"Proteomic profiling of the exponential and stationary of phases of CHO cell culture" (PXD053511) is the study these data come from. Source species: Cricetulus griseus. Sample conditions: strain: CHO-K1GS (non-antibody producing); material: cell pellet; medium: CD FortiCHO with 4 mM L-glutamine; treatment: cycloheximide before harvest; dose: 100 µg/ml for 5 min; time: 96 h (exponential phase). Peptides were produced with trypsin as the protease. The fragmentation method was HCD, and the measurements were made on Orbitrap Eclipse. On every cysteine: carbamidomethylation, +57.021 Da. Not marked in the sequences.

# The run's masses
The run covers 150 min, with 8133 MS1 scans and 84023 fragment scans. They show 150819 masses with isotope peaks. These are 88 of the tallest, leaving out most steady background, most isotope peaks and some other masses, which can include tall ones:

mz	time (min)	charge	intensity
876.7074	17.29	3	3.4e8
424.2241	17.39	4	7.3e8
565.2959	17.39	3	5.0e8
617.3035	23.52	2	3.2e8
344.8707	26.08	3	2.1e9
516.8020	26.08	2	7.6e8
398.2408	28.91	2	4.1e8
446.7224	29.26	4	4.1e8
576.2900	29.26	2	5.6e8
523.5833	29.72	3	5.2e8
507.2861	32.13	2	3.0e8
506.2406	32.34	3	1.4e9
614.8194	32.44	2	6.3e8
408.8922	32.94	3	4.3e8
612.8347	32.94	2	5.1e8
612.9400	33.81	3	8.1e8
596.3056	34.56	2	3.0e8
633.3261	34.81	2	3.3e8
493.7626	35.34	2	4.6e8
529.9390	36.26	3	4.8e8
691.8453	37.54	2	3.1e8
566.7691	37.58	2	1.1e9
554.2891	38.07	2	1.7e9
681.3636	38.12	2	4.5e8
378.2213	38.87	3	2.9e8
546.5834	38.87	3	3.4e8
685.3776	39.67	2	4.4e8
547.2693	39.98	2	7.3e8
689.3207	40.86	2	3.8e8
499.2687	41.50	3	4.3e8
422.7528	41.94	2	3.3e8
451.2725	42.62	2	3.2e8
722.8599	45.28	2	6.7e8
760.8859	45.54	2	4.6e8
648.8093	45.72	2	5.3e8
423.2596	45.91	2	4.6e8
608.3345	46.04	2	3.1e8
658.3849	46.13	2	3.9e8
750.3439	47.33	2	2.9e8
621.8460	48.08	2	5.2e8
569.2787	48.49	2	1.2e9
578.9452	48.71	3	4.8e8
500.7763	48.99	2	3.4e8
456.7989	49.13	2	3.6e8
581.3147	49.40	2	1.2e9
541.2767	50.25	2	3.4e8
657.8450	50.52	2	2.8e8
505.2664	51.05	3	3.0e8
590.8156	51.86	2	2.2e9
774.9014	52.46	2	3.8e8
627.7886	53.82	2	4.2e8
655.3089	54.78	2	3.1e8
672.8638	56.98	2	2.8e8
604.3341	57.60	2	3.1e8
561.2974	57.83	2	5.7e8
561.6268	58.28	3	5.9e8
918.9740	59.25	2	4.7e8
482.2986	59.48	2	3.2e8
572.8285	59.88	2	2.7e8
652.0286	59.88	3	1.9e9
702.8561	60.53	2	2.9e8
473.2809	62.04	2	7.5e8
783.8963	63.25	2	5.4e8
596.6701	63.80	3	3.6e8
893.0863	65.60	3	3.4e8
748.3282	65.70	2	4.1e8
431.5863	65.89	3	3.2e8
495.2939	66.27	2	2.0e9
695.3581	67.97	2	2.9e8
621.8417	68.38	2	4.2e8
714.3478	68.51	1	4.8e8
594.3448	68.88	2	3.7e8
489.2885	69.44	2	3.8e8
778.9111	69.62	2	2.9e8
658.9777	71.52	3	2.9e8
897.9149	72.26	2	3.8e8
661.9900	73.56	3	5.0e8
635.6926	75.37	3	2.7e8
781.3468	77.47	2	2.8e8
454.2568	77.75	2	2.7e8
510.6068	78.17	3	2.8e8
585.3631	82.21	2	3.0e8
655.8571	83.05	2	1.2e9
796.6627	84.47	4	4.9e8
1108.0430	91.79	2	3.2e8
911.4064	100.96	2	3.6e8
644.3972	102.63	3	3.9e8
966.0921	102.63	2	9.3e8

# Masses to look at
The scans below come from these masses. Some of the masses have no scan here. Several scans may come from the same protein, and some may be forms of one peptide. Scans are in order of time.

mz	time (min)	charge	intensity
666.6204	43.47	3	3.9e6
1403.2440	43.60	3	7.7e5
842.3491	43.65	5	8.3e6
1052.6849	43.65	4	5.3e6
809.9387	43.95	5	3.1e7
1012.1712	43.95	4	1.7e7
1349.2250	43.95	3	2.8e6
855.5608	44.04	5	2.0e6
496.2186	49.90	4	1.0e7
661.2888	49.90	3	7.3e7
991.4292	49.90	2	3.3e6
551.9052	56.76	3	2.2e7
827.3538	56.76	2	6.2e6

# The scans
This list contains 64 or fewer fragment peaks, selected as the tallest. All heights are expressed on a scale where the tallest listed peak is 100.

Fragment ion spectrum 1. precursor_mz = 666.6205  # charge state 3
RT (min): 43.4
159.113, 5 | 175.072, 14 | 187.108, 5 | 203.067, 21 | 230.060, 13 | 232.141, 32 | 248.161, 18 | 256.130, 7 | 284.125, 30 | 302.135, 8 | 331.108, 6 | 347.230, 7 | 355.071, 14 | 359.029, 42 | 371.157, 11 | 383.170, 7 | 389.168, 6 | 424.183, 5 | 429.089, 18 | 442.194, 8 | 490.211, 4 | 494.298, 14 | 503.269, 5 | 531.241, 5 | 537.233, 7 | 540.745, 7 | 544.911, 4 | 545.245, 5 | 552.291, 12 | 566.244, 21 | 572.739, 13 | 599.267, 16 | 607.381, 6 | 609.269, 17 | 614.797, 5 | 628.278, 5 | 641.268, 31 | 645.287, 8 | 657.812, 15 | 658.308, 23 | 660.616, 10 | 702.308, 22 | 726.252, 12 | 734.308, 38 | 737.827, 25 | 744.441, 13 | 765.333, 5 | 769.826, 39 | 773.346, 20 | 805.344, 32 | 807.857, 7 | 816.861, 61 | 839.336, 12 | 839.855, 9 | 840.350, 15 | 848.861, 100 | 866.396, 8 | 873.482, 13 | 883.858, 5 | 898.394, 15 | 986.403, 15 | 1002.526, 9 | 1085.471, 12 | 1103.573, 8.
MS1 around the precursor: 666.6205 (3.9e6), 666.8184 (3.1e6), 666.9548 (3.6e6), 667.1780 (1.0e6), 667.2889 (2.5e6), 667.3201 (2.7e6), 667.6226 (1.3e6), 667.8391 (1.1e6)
Annotation:
232.141 → y2 +GR
503.269 → y4 +RD
765.333 → y6 +M[Oxidation]D
383.170 → y6²⁺
572.739 → y9²⁺ +TYD
641.268 → y10²⁺ +H
734.308 → y11²⁺ +W
769.826 → y12²⁺ +A
805.344 → y13²⁺ +A
848.861 → y14²⁺ +S
566.244 → y14³⁺
898.394 → y15²⁺ +V
599.267 → y15³⁺
628.278 → y16³⁺ +S
203.067 → b2 +DS
302.135 → b3 +V
389.168 → b4 +S
531.241 → b6 +AA
883.858 → b15²⁺
609.269 → y10-CH4SO²⁺
702.308 → y11-CH4SO²⁺
737.827 → y12-CH4SO²⁺
773.346 → y13-CH4SO²⁺
816.861 → y14-CH4SO²⁺
839.855 → y14-H2O²⁺
840.350 → y14-NH3²⁺
866.396 → y15-CH4SO²⁺
284.125 → b3-H2O
371.157 → b4-H2O
442.194 → b5-H2O
175.072 → a2
645.287 → precursor-CH4SO³⁺
660.616 → precursor-H2O³⁺
159.113 → int. SV-CO
187.108 → int. SV
Proposed peptides:
1. DSVSAAWHTYDM[Oxidation]DRDGR (confidence 0.99)

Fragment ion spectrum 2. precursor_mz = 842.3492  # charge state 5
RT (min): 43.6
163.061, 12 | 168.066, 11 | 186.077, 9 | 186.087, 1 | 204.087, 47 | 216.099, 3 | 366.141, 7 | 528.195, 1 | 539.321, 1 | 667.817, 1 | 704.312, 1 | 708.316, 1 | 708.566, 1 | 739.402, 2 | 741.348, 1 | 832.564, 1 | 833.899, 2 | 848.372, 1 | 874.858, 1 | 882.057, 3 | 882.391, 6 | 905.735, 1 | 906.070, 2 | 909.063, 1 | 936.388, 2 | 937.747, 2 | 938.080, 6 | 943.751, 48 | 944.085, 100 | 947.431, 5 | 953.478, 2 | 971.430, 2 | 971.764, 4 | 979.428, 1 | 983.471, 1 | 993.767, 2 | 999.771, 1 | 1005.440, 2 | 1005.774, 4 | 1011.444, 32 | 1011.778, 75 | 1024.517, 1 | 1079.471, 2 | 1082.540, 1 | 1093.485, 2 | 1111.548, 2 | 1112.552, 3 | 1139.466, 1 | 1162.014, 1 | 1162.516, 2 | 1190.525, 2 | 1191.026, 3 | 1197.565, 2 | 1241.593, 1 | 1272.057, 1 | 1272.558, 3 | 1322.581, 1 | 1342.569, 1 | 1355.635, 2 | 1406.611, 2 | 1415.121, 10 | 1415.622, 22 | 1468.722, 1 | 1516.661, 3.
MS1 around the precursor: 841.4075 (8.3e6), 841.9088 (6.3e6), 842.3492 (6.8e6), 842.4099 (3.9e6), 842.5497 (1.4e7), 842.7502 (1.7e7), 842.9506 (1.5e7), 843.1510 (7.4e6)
Annotation:
539.321 → y4
739.402 → y6 +AE
983.471 → y8 +ED
1082.540 → y9 +V
1197.565 → y10 +D
667.817 → y11²⁺ +H
741.348 → y12²⁺ +F
947.431 → y16²⁺
1093.485 → y18²⁺ +YE
1162.014 → y19²⁺ +H
1190.525 → y20²⁺ +G
1272.057 → y21²⁺ +Y
848.372 → y21³⁺
1322.581 → y22²⁺ +T
882.057 → y22³⁺
905.735 → y23³⁺ +A
186.087 → b2 +NA
936.388 → b8
168.066 → HexNAc-2H2O
186.077 → HexNAc-H2O
204.087 → HexNAc
366.141 → HexHexNAc
528.195 → Hex2HexNAc
943.751 → Y0³⁺
1011.444 → Y1³⁺
1415.121 → Y0²⁺
1516.661 → Y1²⁺
882.391 → y22³⁺ 13C
906.070 → y23³⁺ 13C
944.085 → Y0³⁺ 13C
1011.778 → Y1³⁺ 13C
1162.516 → y19²⁺ 13C
1191.026 → y20²⁺ 13C
1272.558 → y21²⁺ 13C
1415.622 → Y0²⁺ 13C
Proposed peptides:
1. N[Glycan:HexNAc2Hex6]ATYGHYEPGEEFHDVEDAETYKK (confidence 0.90)

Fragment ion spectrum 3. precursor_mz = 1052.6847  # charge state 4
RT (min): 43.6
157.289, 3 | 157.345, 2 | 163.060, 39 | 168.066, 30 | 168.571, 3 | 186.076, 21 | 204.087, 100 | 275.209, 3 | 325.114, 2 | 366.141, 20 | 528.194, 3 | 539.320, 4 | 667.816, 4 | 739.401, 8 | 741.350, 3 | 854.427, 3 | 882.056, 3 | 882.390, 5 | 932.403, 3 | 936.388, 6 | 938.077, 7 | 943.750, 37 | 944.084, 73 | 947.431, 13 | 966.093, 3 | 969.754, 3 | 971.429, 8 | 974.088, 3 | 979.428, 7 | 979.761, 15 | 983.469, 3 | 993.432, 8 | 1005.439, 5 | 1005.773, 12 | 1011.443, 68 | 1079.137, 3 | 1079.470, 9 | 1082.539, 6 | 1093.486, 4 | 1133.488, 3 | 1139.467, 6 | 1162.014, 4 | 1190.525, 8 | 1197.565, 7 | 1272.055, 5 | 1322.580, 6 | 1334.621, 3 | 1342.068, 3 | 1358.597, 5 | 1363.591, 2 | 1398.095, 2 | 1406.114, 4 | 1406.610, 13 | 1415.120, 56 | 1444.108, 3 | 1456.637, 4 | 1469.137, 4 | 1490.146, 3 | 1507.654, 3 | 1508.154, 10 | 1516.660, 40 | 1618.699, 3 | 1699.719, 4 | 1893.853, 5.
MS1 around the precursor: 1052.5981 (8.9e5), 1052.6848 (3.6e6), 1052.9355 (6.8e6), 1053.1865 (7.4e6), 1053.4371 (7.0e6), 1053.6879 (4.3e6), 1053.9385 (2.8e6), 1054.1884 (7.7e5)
Annotation:
275.209 → y2 +KK
539.320 → y4 +TY
739.401 → y6 +AE
854.427 → y7 +D
983.469 → y8 +E
1082.539 → y9 +V
1197.565 → y10 +D
1334.621 → y11 +H
667.816 → y11²⁺
741.350 → y12²⁺ +F
1893.853 → y16
947.431 → y16²⁺
1093.486 → y18²⁺ +YE
1162.014 → y19²⁺ +H
1190.525 → y20²⁺ +G
1272.055 → y21²⁺ +Y
1322.580 → y22²⁺ +T
882.056 → y22³⁺
936.388 → b8
1342.068 → b23²⁺
168.066 → HexNAc-2H2O
186.076 → HexNAc-H2O
204.087 → HexNAc
366.141 → HexHexNAc
528.194 → Hex2HexNAc
943.750 → Y0³⁺
1011.443 → Y1³⁺
1079.137 → Y2³⁺
1415.120 → Y0²⁺
1516.660 → Y1²⁺
882.390 → y22³⁺ 13C
944.084 → Y0³⁺ 13C
1079.470 → Y2³⁺ 13C
Proposed peptides:
1. N[Glycan:HexNAc2Hex6]ATYGHYEPGEEFHDVEDAETYKK (confidence 0.90)

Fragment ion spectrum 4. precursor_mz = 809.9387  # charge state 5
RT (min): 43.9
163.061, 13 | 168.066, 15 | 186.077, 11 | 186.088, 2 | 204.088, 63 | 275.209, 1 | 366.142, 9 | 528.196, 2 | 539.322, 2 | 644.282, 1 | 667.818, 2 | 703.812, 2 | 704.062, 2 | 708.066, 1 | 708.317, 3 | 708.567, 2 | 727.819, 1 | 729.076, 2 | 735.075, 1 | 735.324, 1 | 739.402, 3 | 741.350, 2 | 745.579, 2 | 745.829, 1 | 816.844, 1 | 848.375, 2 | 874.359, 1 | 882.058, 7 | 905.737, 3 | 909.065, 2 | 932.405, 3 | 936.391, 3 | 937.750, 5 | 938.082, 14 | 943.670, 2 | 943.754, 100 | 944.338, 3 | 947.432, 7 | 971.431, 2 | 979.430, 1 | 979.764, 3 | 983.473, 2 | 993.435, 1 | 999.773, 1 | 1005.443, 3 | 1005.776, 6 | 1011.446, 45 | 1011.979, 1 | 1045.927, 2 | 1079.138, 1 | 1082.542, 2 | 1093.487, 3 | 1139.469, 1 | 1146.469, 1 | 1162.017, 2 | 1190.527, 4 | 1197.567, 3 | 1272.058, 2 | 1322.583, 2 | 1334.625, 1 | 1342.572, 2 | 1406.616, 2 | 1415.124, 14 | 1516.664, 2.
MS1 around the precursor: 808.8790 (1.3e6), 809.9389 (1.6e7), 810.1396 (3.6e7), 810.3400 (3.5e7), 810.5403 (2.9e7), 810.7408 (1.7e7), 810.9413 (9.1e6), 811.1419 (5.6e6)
Annotation:
275.209 → y2 +KK
539.322 → y4 +TY
739.402 → y6 +AE
983.473 → y8 +ED
1082.542 → y9 +V
1197.567 → y10 +D
1334.625 → y11 +H
667.818 → y11²⁺
741.350 → y12²⁺ +F
947.432 → y16²⁺
1093.487 → y18²⁺ +YE
1162.017 → y19²⁺ +H
1190.527 → y20²⁺ +G
1272.058 → y21²⁺ +Y
848.375 → y21³⁺
1322.583 → y22²⁺ +T
882.058 → y22³⁺
905.737 → y23³⁺ +A
186.088 → b2 +NA
644.282 → b6
936.391 → b8 +YE
816.844 → b14²⁺
874.359 → b15²⁺ +D
1045.927 → b18²⁺ +VED
168.066 → HexNAc-2H2O
186.077 → HexNAc-H2O
204.088 → HexNAc
366.142 → HexHexNAc
528.196 → Hex2HexNAc
708.066 → Y0⁴⁺
943.754 → Y0³⁺
1011.446 → Y1³⁺
1079.138 → Y2³⁺
1415.124 → Y0²⁺
1516.664 → Y1²⁺
708.317 → Y0⁴⁺ 13C
708.567 → Y0⁴⁺ 13C2
Proposed peptides:
1. N[Glycan:HexNAc2Hex5]ATYGHYEPGEEFHDVEDAETYKK (confidence 0.90)

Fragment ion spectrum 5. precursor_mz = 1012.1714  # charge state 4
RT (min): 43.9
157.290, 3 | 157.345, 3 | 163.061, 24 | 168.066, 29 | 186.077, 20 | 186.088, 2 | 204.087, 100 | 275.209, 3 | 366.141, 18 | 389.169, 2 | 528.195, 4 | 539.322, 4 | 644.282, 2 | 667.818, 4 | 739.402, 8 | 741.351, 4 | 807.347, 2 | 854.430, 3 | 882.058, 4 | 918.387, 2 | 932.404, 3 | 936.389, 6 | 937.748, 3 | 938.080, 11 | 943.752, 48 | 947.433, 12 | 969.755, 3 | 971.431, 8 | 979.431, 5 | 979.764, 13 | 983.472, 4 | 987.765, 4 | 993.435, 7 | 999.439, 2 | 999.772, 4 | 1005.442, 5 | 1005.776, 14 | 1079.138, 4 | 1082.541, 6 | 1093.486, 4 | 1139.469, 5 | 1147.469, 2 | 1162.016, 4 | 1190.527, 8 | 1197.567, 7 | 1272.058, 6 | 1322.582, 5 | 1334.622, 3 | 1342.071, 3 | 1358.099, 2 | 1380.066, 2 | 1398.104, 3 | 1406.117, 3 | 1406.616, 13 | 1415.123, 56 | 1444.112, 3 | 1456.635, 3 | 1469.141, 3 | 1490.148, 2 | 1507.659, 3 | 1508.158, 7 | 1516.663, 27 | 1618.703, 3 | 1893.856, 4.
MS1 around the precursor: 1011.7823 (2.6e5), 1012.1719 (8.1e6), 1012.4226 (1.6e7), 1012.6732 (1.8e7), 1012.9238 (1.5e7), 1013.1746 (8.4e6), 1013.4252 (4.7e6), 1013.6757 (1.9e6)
Annotation:
275.209 → y2 +KK
539.322 → y4 +TY
739.402 → y6 +AE
854.430 → y7 +D
983.472 → y8 +E
1082.541 → y9 +V
1197.567 → y10 +D
1334.622 → y11 +H
667.818 → y11²⁺
741.351 → y12²⁺ +F
1893.856 → y16
947.433 → y16²⁺
1093.486 → y18²⁺ +YE
1162.016 → y19²⁺ +H
1190.527 → y20²⁺ +G
1272.058 → y21²⁺ +Y
1322.582 → y22²⁺ +T
882.058 → y22³⁺
1358.099 → y23²⁺ +A
186.088 → b2 +NA
644.282 → b6
807.347 → b7 +Y
936.389 → b8 +E
1342.071 → b23²⁺
168.066 → HexNAc-2H2O
186.077 → HexNAc-H2O
204.087 → HexNAc
366.141 → HexHexNAc
528.195 → Hex2HexNAc
943.752 → Y0³⁺
1079.138 → Y2³⁺
1415.123 → Y0²⁺
1516.663 → Y1²⁺
Proposed peptides:
1. N[Glycan:HexNAc2Hex5]ATYGHYEPGEEFHDVEDAETYKK (confidence 0.90)

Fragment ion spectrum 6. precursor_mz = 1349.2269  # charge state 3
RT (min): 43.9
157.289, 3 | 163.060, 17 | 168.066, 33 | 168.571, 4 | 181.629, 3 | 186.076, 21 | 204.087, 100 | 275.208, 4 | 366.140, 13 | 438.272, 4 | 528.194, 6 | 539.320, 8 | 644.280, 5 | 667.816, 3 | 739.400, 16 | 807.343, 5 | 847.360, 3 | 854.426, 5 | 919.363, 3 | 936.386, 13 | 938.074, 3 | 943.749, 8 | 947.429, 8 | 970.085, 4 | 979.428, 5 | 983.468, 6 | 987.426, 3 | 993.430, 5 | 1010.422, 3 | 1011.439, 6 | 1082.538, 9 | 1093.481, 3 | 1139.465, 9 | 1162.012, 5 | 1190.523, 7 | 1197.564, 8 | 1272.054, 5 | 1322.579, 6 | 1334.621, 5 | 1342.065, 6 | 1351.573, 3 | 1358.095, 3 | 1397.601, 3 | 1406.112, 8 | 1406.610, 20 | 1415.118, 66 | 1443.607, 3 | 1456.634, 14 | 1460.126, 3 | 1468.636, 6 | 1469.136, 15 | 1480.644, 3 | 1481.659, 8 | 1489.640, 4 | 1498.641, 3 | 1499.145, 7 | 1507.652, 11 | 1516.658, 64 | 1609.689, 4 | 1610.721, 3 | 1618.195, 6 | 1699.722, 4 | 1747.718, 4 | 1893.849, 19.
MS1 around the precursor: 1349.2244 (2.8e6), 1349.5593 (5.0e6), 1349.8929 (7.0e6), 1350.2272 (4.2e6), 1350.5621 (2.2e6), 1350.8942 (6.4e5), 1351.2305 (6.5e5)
Annotation:
275.208 → y2 +KK
438.272 → y3 +Y
539.320 → y4 +T
739.400 → y6 +AE
854.426 → y7 +D
983.468 → y8 +E
1082.538 → y9 +V
1197.564 → y10 +D
1334.621 → y11 +H
667.816 → y11²⁺
1610.721 → y13 +EF
1893.849 → y16 +PGE
947.429 → y16²⁺
1093.481 → y18²⁺ +YE
1162.012 → y19²⁺ +H
1190.523 → y20²⁺ +G
1272.054 → y21²⁺ +Y
1322.579 → y22²⁺ +T
1358.095 → y23²⁺ +A
644.280 → b6
807.343 → b7 +Y
936.386 → b8 +E
1342.065 → b23²⁺
919.363 → b8-NH3
168.066 → HexNAc-2H2O
186.076 → HexNAc-H2O
204.087 → HexNAc
366.140 → HexHexNAc
528.194 → Hex2HexNAc
943.749 → Y0³⁺
1011.439 → Y1³⁺
1415.118 → Y0²⁺
1516.658 → Y1²⁺
1618.195 → Y2²⁺
Proposed peptides:
1. N[Glycan:HexNAc2Hex5]ATYGHYEPGEEFHDVEDAETYKK (confidence 0.90)

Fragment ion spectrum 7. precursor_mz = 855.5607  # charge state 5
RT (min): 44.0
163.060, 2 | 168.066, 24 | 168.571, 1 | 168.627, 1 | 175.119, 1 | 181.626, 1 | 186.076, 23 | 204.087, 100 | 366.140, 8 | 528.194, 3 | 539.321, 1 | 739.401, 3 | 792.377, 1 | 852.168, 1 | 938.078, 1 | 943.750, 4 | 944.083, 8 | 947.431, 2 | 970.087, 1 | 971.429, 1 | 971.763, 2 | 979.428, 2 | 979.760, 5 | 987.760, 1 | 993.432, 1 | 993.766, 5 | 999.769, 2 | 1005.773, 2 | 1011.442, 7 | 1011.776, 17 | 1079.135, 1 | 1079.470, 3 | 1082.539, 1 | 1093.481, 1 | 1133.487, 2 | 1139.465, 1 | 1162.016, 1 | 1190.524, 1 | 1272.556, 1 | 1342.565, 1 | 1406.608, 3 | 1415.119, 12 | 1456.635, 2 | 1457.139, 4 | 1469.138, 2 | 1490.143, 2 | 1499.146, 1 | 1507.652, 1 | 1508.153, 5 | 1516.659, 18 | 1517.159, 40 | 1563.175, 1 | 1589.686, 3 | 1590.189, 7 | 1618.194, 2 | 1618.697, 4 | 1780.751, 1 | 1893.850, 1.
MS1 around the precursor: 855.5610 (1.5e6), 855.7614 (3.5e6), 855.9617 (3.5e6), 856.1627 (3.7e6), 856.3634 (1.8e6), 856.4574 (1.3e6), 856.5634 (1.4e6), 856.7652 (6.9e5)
Annotation:
539.321 → y4
739.401 → y6 +AE
1082.539 → y9 +VED
1893.850 → y16
947.431 → y16²⁺
1093.481 → y18²⁺ +YE
1162.016 → y19²⁺ +H
1190.524 → y20²⁺ +G
168.066 → HexNAc-2H2O
186.076 → HexNAc-H2O
204.087 → HexNAc
366.140 → HexHexNAc
528.194 → Hex2HexNAc
943.750 → Y0³⁺
1011.442 → Y1³⁺
1079.135 → Y2³⁺
1415.119 → Y0²⁺
1516.659 → Y1²⁺
1589.686 → Y1+Fuc²⁺
1618.194 → Y2²⁺
944.083 → Y0³⁺ 13C
1011.776 → Y1³⁺ 13C
1079.470 → Y2³⁺ 13C
1517.159 → Y1²⁺ 13C
1590.189 → Y1+Fuc²⁺ 13C
1618.697 → Y2²⁺ 13C
Proposed peptides:
1. N[Glycan:HexNAc4Hex3Fuc1]ATYGHYEPGEEFHDVEDAETYKK (confidence 0.90)

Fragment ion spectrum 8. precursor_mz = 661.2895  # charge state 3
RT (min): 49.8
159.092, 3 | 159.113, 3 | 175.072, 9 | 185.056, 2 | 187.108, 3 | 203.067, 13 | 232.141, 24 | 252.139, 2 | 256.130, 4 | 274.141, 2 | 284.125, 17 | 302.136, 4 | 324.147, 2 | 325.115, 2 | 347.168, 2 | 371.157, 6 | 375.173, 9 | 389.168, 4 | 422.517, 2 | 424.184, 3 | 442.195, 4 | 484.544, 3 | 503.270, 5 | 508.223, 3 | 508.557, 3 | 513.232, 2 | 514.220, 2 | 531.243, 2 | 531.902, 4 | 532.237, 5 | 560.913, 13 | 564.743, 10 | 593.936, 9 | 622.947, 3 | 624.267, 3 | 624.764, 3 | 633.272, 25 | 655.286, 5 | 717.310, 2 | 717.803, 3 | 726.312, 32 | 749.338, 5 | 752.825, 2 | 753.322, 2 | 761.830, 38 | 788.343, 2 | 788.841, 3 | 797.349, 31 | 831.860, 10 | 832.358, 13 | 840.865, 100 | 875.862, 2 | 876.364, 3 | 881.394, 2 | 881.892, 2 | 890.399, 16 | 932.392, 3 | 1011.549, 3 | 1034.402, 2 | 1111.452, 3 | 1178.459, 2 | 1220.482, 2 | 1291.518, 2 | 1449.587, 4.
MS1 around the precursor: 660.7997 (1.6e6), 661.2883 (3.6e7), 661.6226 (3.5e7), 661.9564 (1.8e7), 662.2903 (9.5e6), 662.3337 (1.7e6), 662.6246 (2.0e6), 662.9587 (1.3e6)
Against scan 1, this peptide measures about 15.99 Da lighter. The peaks in common include scan 1's b2, b3, b4, b6, y2 and y4. Shifted by that mass, divided by the ion's charge: scan 1's b15²⁺ to 875.862, y6 to 749.338, y6²⁺ to 375.173, y9²⁺ to 564.743, y10²⁺ to 633.272.
Annotation:
232.141 → y2 +GR
347.168 → y3 +D
503.270 → y4 +R
252.139 → y4²⁺
749.338 → y6 +MD
375.173 → y6²⁺
514.220 → y8²⁺ +YD
564.743 → y9²⁺ +T
633.272 → y10²⁺ +H
726.312 → y11²⁺ +W
761.830 → y12²⁺ +A
797.349 → y13²⁺ +A
840.865 → y14²⁺ +S
560.913 → y14³⁺
890.399 → y15²⁺ +V
593.936 → y15³⁺
622.947 → y16³⁺ +S
203.067 → b2 +DS
302.136 → b3 +V
389.168 → b4 +S
531.243 → b6 +AA
875.862 → b15²⁺
1111.452 → y9-NH3
624.267 → y10-H2O²⁺
624.764 → y10-NH3²⁺
717.803 → y11-NH3²⁺
752.825 → y12-H2O²⁺
753.322 → y12-NH3²⁺
788.343 → y13-H2O²⁺
788.841 → y13-NH3²⁺
831.860 → y14-H2O²⁺
832.358 → y14-NH3²⁺
881.394 → y15-H2O²⁺
881.892 → y15-NH3²⁺
185.056 → b2-H2O
284.125 → b3-H2O
371.157 → b4-H2O
442.195 → b5-H2O
513.232 → b6-H2O
175.072 → a2
274.141 → a3
655.286 → precursor-H2O³⁺
159.113 → int. SV-CO
187.108 → int. SV
324.147 → int. WH
159.092 → imm. W
876.364 → b15²⁺ 13C
Proposed peptides:
1. DSVSAAWHTYDMDRDGR (confidence 0.99)

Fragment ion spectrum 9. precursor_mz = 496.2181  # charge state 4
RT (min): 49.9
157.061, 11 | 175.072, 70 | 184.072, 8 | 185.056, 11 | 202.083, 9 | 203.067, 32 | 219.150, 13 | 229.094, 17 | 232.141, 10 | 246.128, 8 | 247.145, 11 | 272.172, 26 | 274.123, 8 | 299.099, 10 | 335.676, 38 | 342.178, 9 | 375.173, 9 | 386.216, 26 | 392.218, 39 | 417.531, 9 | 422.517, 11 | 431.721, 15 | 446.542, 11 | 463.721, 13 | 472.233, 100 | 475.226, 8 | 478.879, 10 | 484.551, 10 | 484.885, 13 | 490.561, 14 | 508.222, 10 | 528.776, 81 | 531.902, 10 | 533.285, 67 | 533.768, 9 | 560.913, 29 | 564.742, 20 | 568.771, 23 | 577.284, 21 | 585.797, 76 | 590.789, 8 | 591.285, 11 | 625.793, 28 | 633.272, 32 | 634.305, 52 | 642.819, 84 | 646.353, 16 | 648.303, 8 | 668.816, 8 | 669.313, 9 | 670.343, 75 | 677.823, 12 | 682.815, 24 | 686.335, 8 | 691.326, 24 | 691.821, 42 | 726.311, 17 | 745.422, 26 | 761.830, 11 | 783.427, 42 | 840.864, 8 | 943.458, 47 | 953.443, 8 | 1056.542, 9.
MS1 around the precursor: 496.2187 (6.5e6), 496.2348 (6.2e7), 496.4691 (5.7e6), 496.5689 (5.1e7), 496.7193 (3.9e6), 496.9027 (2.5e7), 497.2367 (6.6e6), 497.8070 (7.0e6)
Same neutral mass as scan 8, at another charge and at about the same time. Recurring here: scan 8's y2, y6²⁺, y9²⁺, y10²⁺, y11²⁺, y12²⁺, y14²⁺ and y14³⁺.
Annotation:
232.141 → y2 +GR
375.173 → y6²⁺
564.742 → y9²⁺ +TYD
633.272 → y10²⁺ +H
422.517 → y10³⁺
726.311 → y11²⁺ +W
761.830 → y12²⁺ +A
508.222 → y12³⁺
531.902 → y13³⁺ +A
840.864 → y14²⁺ +S
560.913 → y14³⁺
203.067 → b2 +DS
185.056 → b2-H2O
175.072 → a2
Proposed peptides:
1. DSVSAAWHTYDMDRDGR (confidence 0.99)
Probable co-eluting peptide: DSNNLCLHFNPR [z=3] - y2 272.172, y3 386.216, y4 533.285, y5 670.343, y6 783.427, y7 943.458, y8 1056.542

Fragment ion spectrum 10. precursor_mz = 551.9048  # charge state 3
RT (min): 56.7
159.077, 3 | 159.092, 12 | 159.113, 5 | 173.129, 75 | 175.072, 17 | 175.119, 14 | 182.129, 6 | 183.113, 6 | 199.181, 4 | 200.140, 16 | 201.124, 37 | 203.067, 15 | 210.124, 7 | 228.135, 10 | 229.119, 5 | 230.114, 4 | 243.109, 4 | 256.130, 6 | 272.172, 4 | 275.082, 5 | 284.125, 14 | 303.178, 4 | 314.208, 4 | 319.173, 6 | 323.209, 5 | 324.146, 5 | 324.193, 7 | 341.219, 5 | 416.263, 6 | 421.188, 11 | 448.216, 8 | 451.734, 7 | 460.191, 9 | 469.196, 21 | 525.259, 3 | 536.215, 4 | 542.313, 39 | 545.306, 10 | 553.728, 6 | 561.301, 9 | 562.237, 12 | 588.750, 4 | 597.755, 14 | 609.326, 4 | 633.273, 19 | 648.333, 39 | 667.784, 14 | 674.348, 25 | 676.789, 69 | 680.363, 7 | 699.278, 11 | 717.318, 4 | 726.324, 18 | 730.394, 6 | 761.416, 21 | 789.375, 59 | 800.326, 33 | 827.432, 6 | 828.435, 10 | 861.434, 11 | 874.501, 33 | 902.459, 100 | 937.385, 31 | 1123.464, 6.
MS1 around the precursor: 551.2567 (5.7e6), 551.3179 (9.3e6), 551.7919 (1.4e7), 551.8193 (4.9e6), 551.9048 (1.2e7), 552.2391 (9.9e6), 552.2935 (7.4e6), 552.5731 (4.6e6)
Relative to scan 9, this peptide measures about 328.15 Da lighter. The peaks in common include scan 9's b2. Shifted by that mass, divided by the ion's charge: scan 9's y10²⁺ to 469.196 (y7²⁺ here), y11²⁺ to 562.237 (y8²⁺ here), y12²⁺ to 597.755 (y9²⁺ here), y14²⁺ to 676.789 (y11²⁺ here).
Annotation:
175.119 → y1 +R
421.188 → y3 +MD
536.215 → y4 +D
699.278 → y5 +Y
800.326 → y6 +T
937.385 → y7 +H
469.196 → y7²⁺
1123.464 → y8 +W
562.237 → y8²⁺
597.755 → y9²⁺ +A
633.273 → y10²⁺ +A
676.789 → y11²⁺ +S
726.324 → y12²⁺ +V
203.067 → b2 +DS
717.318 → b7
460.191 → y7-H2O²⁺
553.728 → y8-NH3²⁺
588.750 → y9-H2O²⁺
667.784 → y11-H2O²⁺
284.125 → b3-H2O
175.072 → a2
230.114 → int. SAA
159.092 → imm. W
Proposed peptides:
1. DSVSAAWHTYDMDR (confidence 0.99)
Probable co-eluting peptide: QVLLSLEGSR [z=2] - b2 228.135, y3 319.173, b3 341.219, y4 448.216, y5 561.301, y6 648.333, y7 761.416, y8 874.501

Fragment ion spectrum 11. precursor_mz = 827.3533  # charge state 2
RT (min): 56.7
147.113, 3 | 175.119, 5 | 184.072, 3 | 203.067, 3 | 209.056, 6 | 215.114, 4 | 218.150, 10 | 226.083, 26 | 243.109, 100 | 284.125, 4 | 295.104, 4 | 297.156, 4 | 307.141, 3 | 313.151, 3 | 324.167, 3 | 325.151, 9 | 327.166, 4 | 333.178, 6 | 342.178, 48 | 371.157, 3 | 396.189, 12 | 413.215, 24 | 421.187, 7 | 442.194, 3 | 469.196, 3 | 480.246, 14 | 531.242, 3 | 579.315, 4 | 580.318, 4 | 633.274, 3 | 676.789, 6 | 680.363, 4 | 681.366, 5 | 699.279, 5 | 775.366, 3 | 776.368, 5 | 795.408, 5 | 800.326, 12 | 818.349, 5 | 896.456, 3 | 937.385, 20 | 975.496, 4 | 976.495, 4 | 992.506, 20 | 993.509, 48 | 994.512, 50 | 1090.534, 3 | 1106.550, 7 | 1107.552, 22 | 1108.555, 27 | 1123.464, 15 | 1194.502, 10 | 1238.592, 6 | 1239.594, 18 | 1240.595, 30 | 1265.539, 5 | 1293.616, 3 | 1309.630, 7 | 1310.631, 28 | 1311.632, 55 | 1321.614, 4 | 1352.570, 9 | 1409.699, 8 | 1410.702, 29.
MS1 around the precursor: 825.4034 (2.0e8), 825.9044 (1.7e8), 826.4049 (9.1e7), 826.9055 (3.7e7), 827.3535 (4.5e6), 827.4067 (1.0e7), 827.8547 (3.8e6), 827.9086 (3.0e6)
Same neutral mass as scan 10, in a different charge state and at about the same time. The peaks in common include scan 10's y3, y5, y6, y7, y7²⁺, y8, y10²⁺ and y11²⁺.
Annotation:
175.119 → y1 +R
421.187 → y3 +MD
699.279 → y5 +YD
800.326 → y6 +T
937.385 → y7 +H
469.196 → y7²⁺
1123.464 → y8 +W
1194.502 → y9 +A
1265.539 → y10 +A
633.274 → y10²⁺
1352.570 → y11 +S
676.789 → y11²⁺
203.067 → b2 +DS
531.242 → b6
284.125 → b3-H2O
371.157 → b4-H2O
442.194 → b5-H2O
818.349 → precursor-H2O²⁺
Proposed peptides:
1. DSVSAAWHTYDMDR (confidence 0.90)

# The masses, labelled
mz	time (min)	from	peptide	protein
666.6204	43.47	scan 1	DSVSAAWHTYDM[Oxidation]DRDGR	Reticulocalbin-3 (A0A8C2LGE9)
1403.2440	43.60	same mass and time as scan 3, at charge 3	N[Glycan:HexNAc2Hex6]ATYGHYEPGEEFHDVEDAETYKK	Reticulocalbin-3 (A0A8C2LGE9)
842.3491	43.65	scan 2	N[Glycan:HexNAc2Hex6]ATYGHYEPGEEFHDVEDAETYKK	Reticulocalbin-3 (A0A8C2LGE9)
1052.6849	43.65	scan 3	N[Glycan:HexNAc2Hex6]ATYGHYEPGEEFHDVEDAETYKK	Reticulocalbin-3 (A0A8C2LGE9)
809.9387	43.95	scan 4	N[Glycan:HexNAc2Hex5]ATYGHYEPGEEFHDVEDAETYKK	Reticulocalbin-3 (A0A8C2LGE9)
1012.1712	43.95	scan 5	N[Glycan:HexNAc2Hex5]ATYGHYEPGEEFHDVEDAETYKK	Reticulocalbin-3 (A0A8C2LGE9)
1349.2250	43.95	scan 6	N[Glycan:HexNAc2Hex5]ATYGHYEPGEEFHDVEDAETYKK	Reticulocalbin-3 (A0A8C2LGE9)
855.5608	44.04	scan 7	N[Glycan:HexNAc4Hex3Fuc1]ATYGHYEPGEEFHDVEDAETYKK	Reticulocalbin-3 (A0A8C2LGE9)
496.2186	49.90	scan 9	DSVSAAWHTYDMDRDGR	Reticulocalbin-3 (A0A8C2LGE9)
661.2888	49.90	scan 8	DSVSAAWHTYDMDRDGR	Reticulocalbin-3 (A0A8C2LGE9)
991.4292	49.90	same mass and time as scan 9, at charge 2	DSVSAAWHTYDMDRDGR	Reticulocalbin-3 (A0A8C2LGE9)
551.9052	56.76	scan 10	DSVSAAWHTYDMDR	Reticulocalbin-3 (A0A8C2LGE9)
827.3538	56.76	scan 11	DSVSAAWHTYDMDR	Reticulocalbin-3 (A0A8C2LGE9)

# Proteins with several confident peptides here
- Scans 1, 2, 3, 4, 5, 6, 7, 8, 9, 10 and 11: 3 peptides of Reticulocalbin-3 (A0A8C2LGE9). These scans cover residues 116-132 and 140-163 of its 328 residues.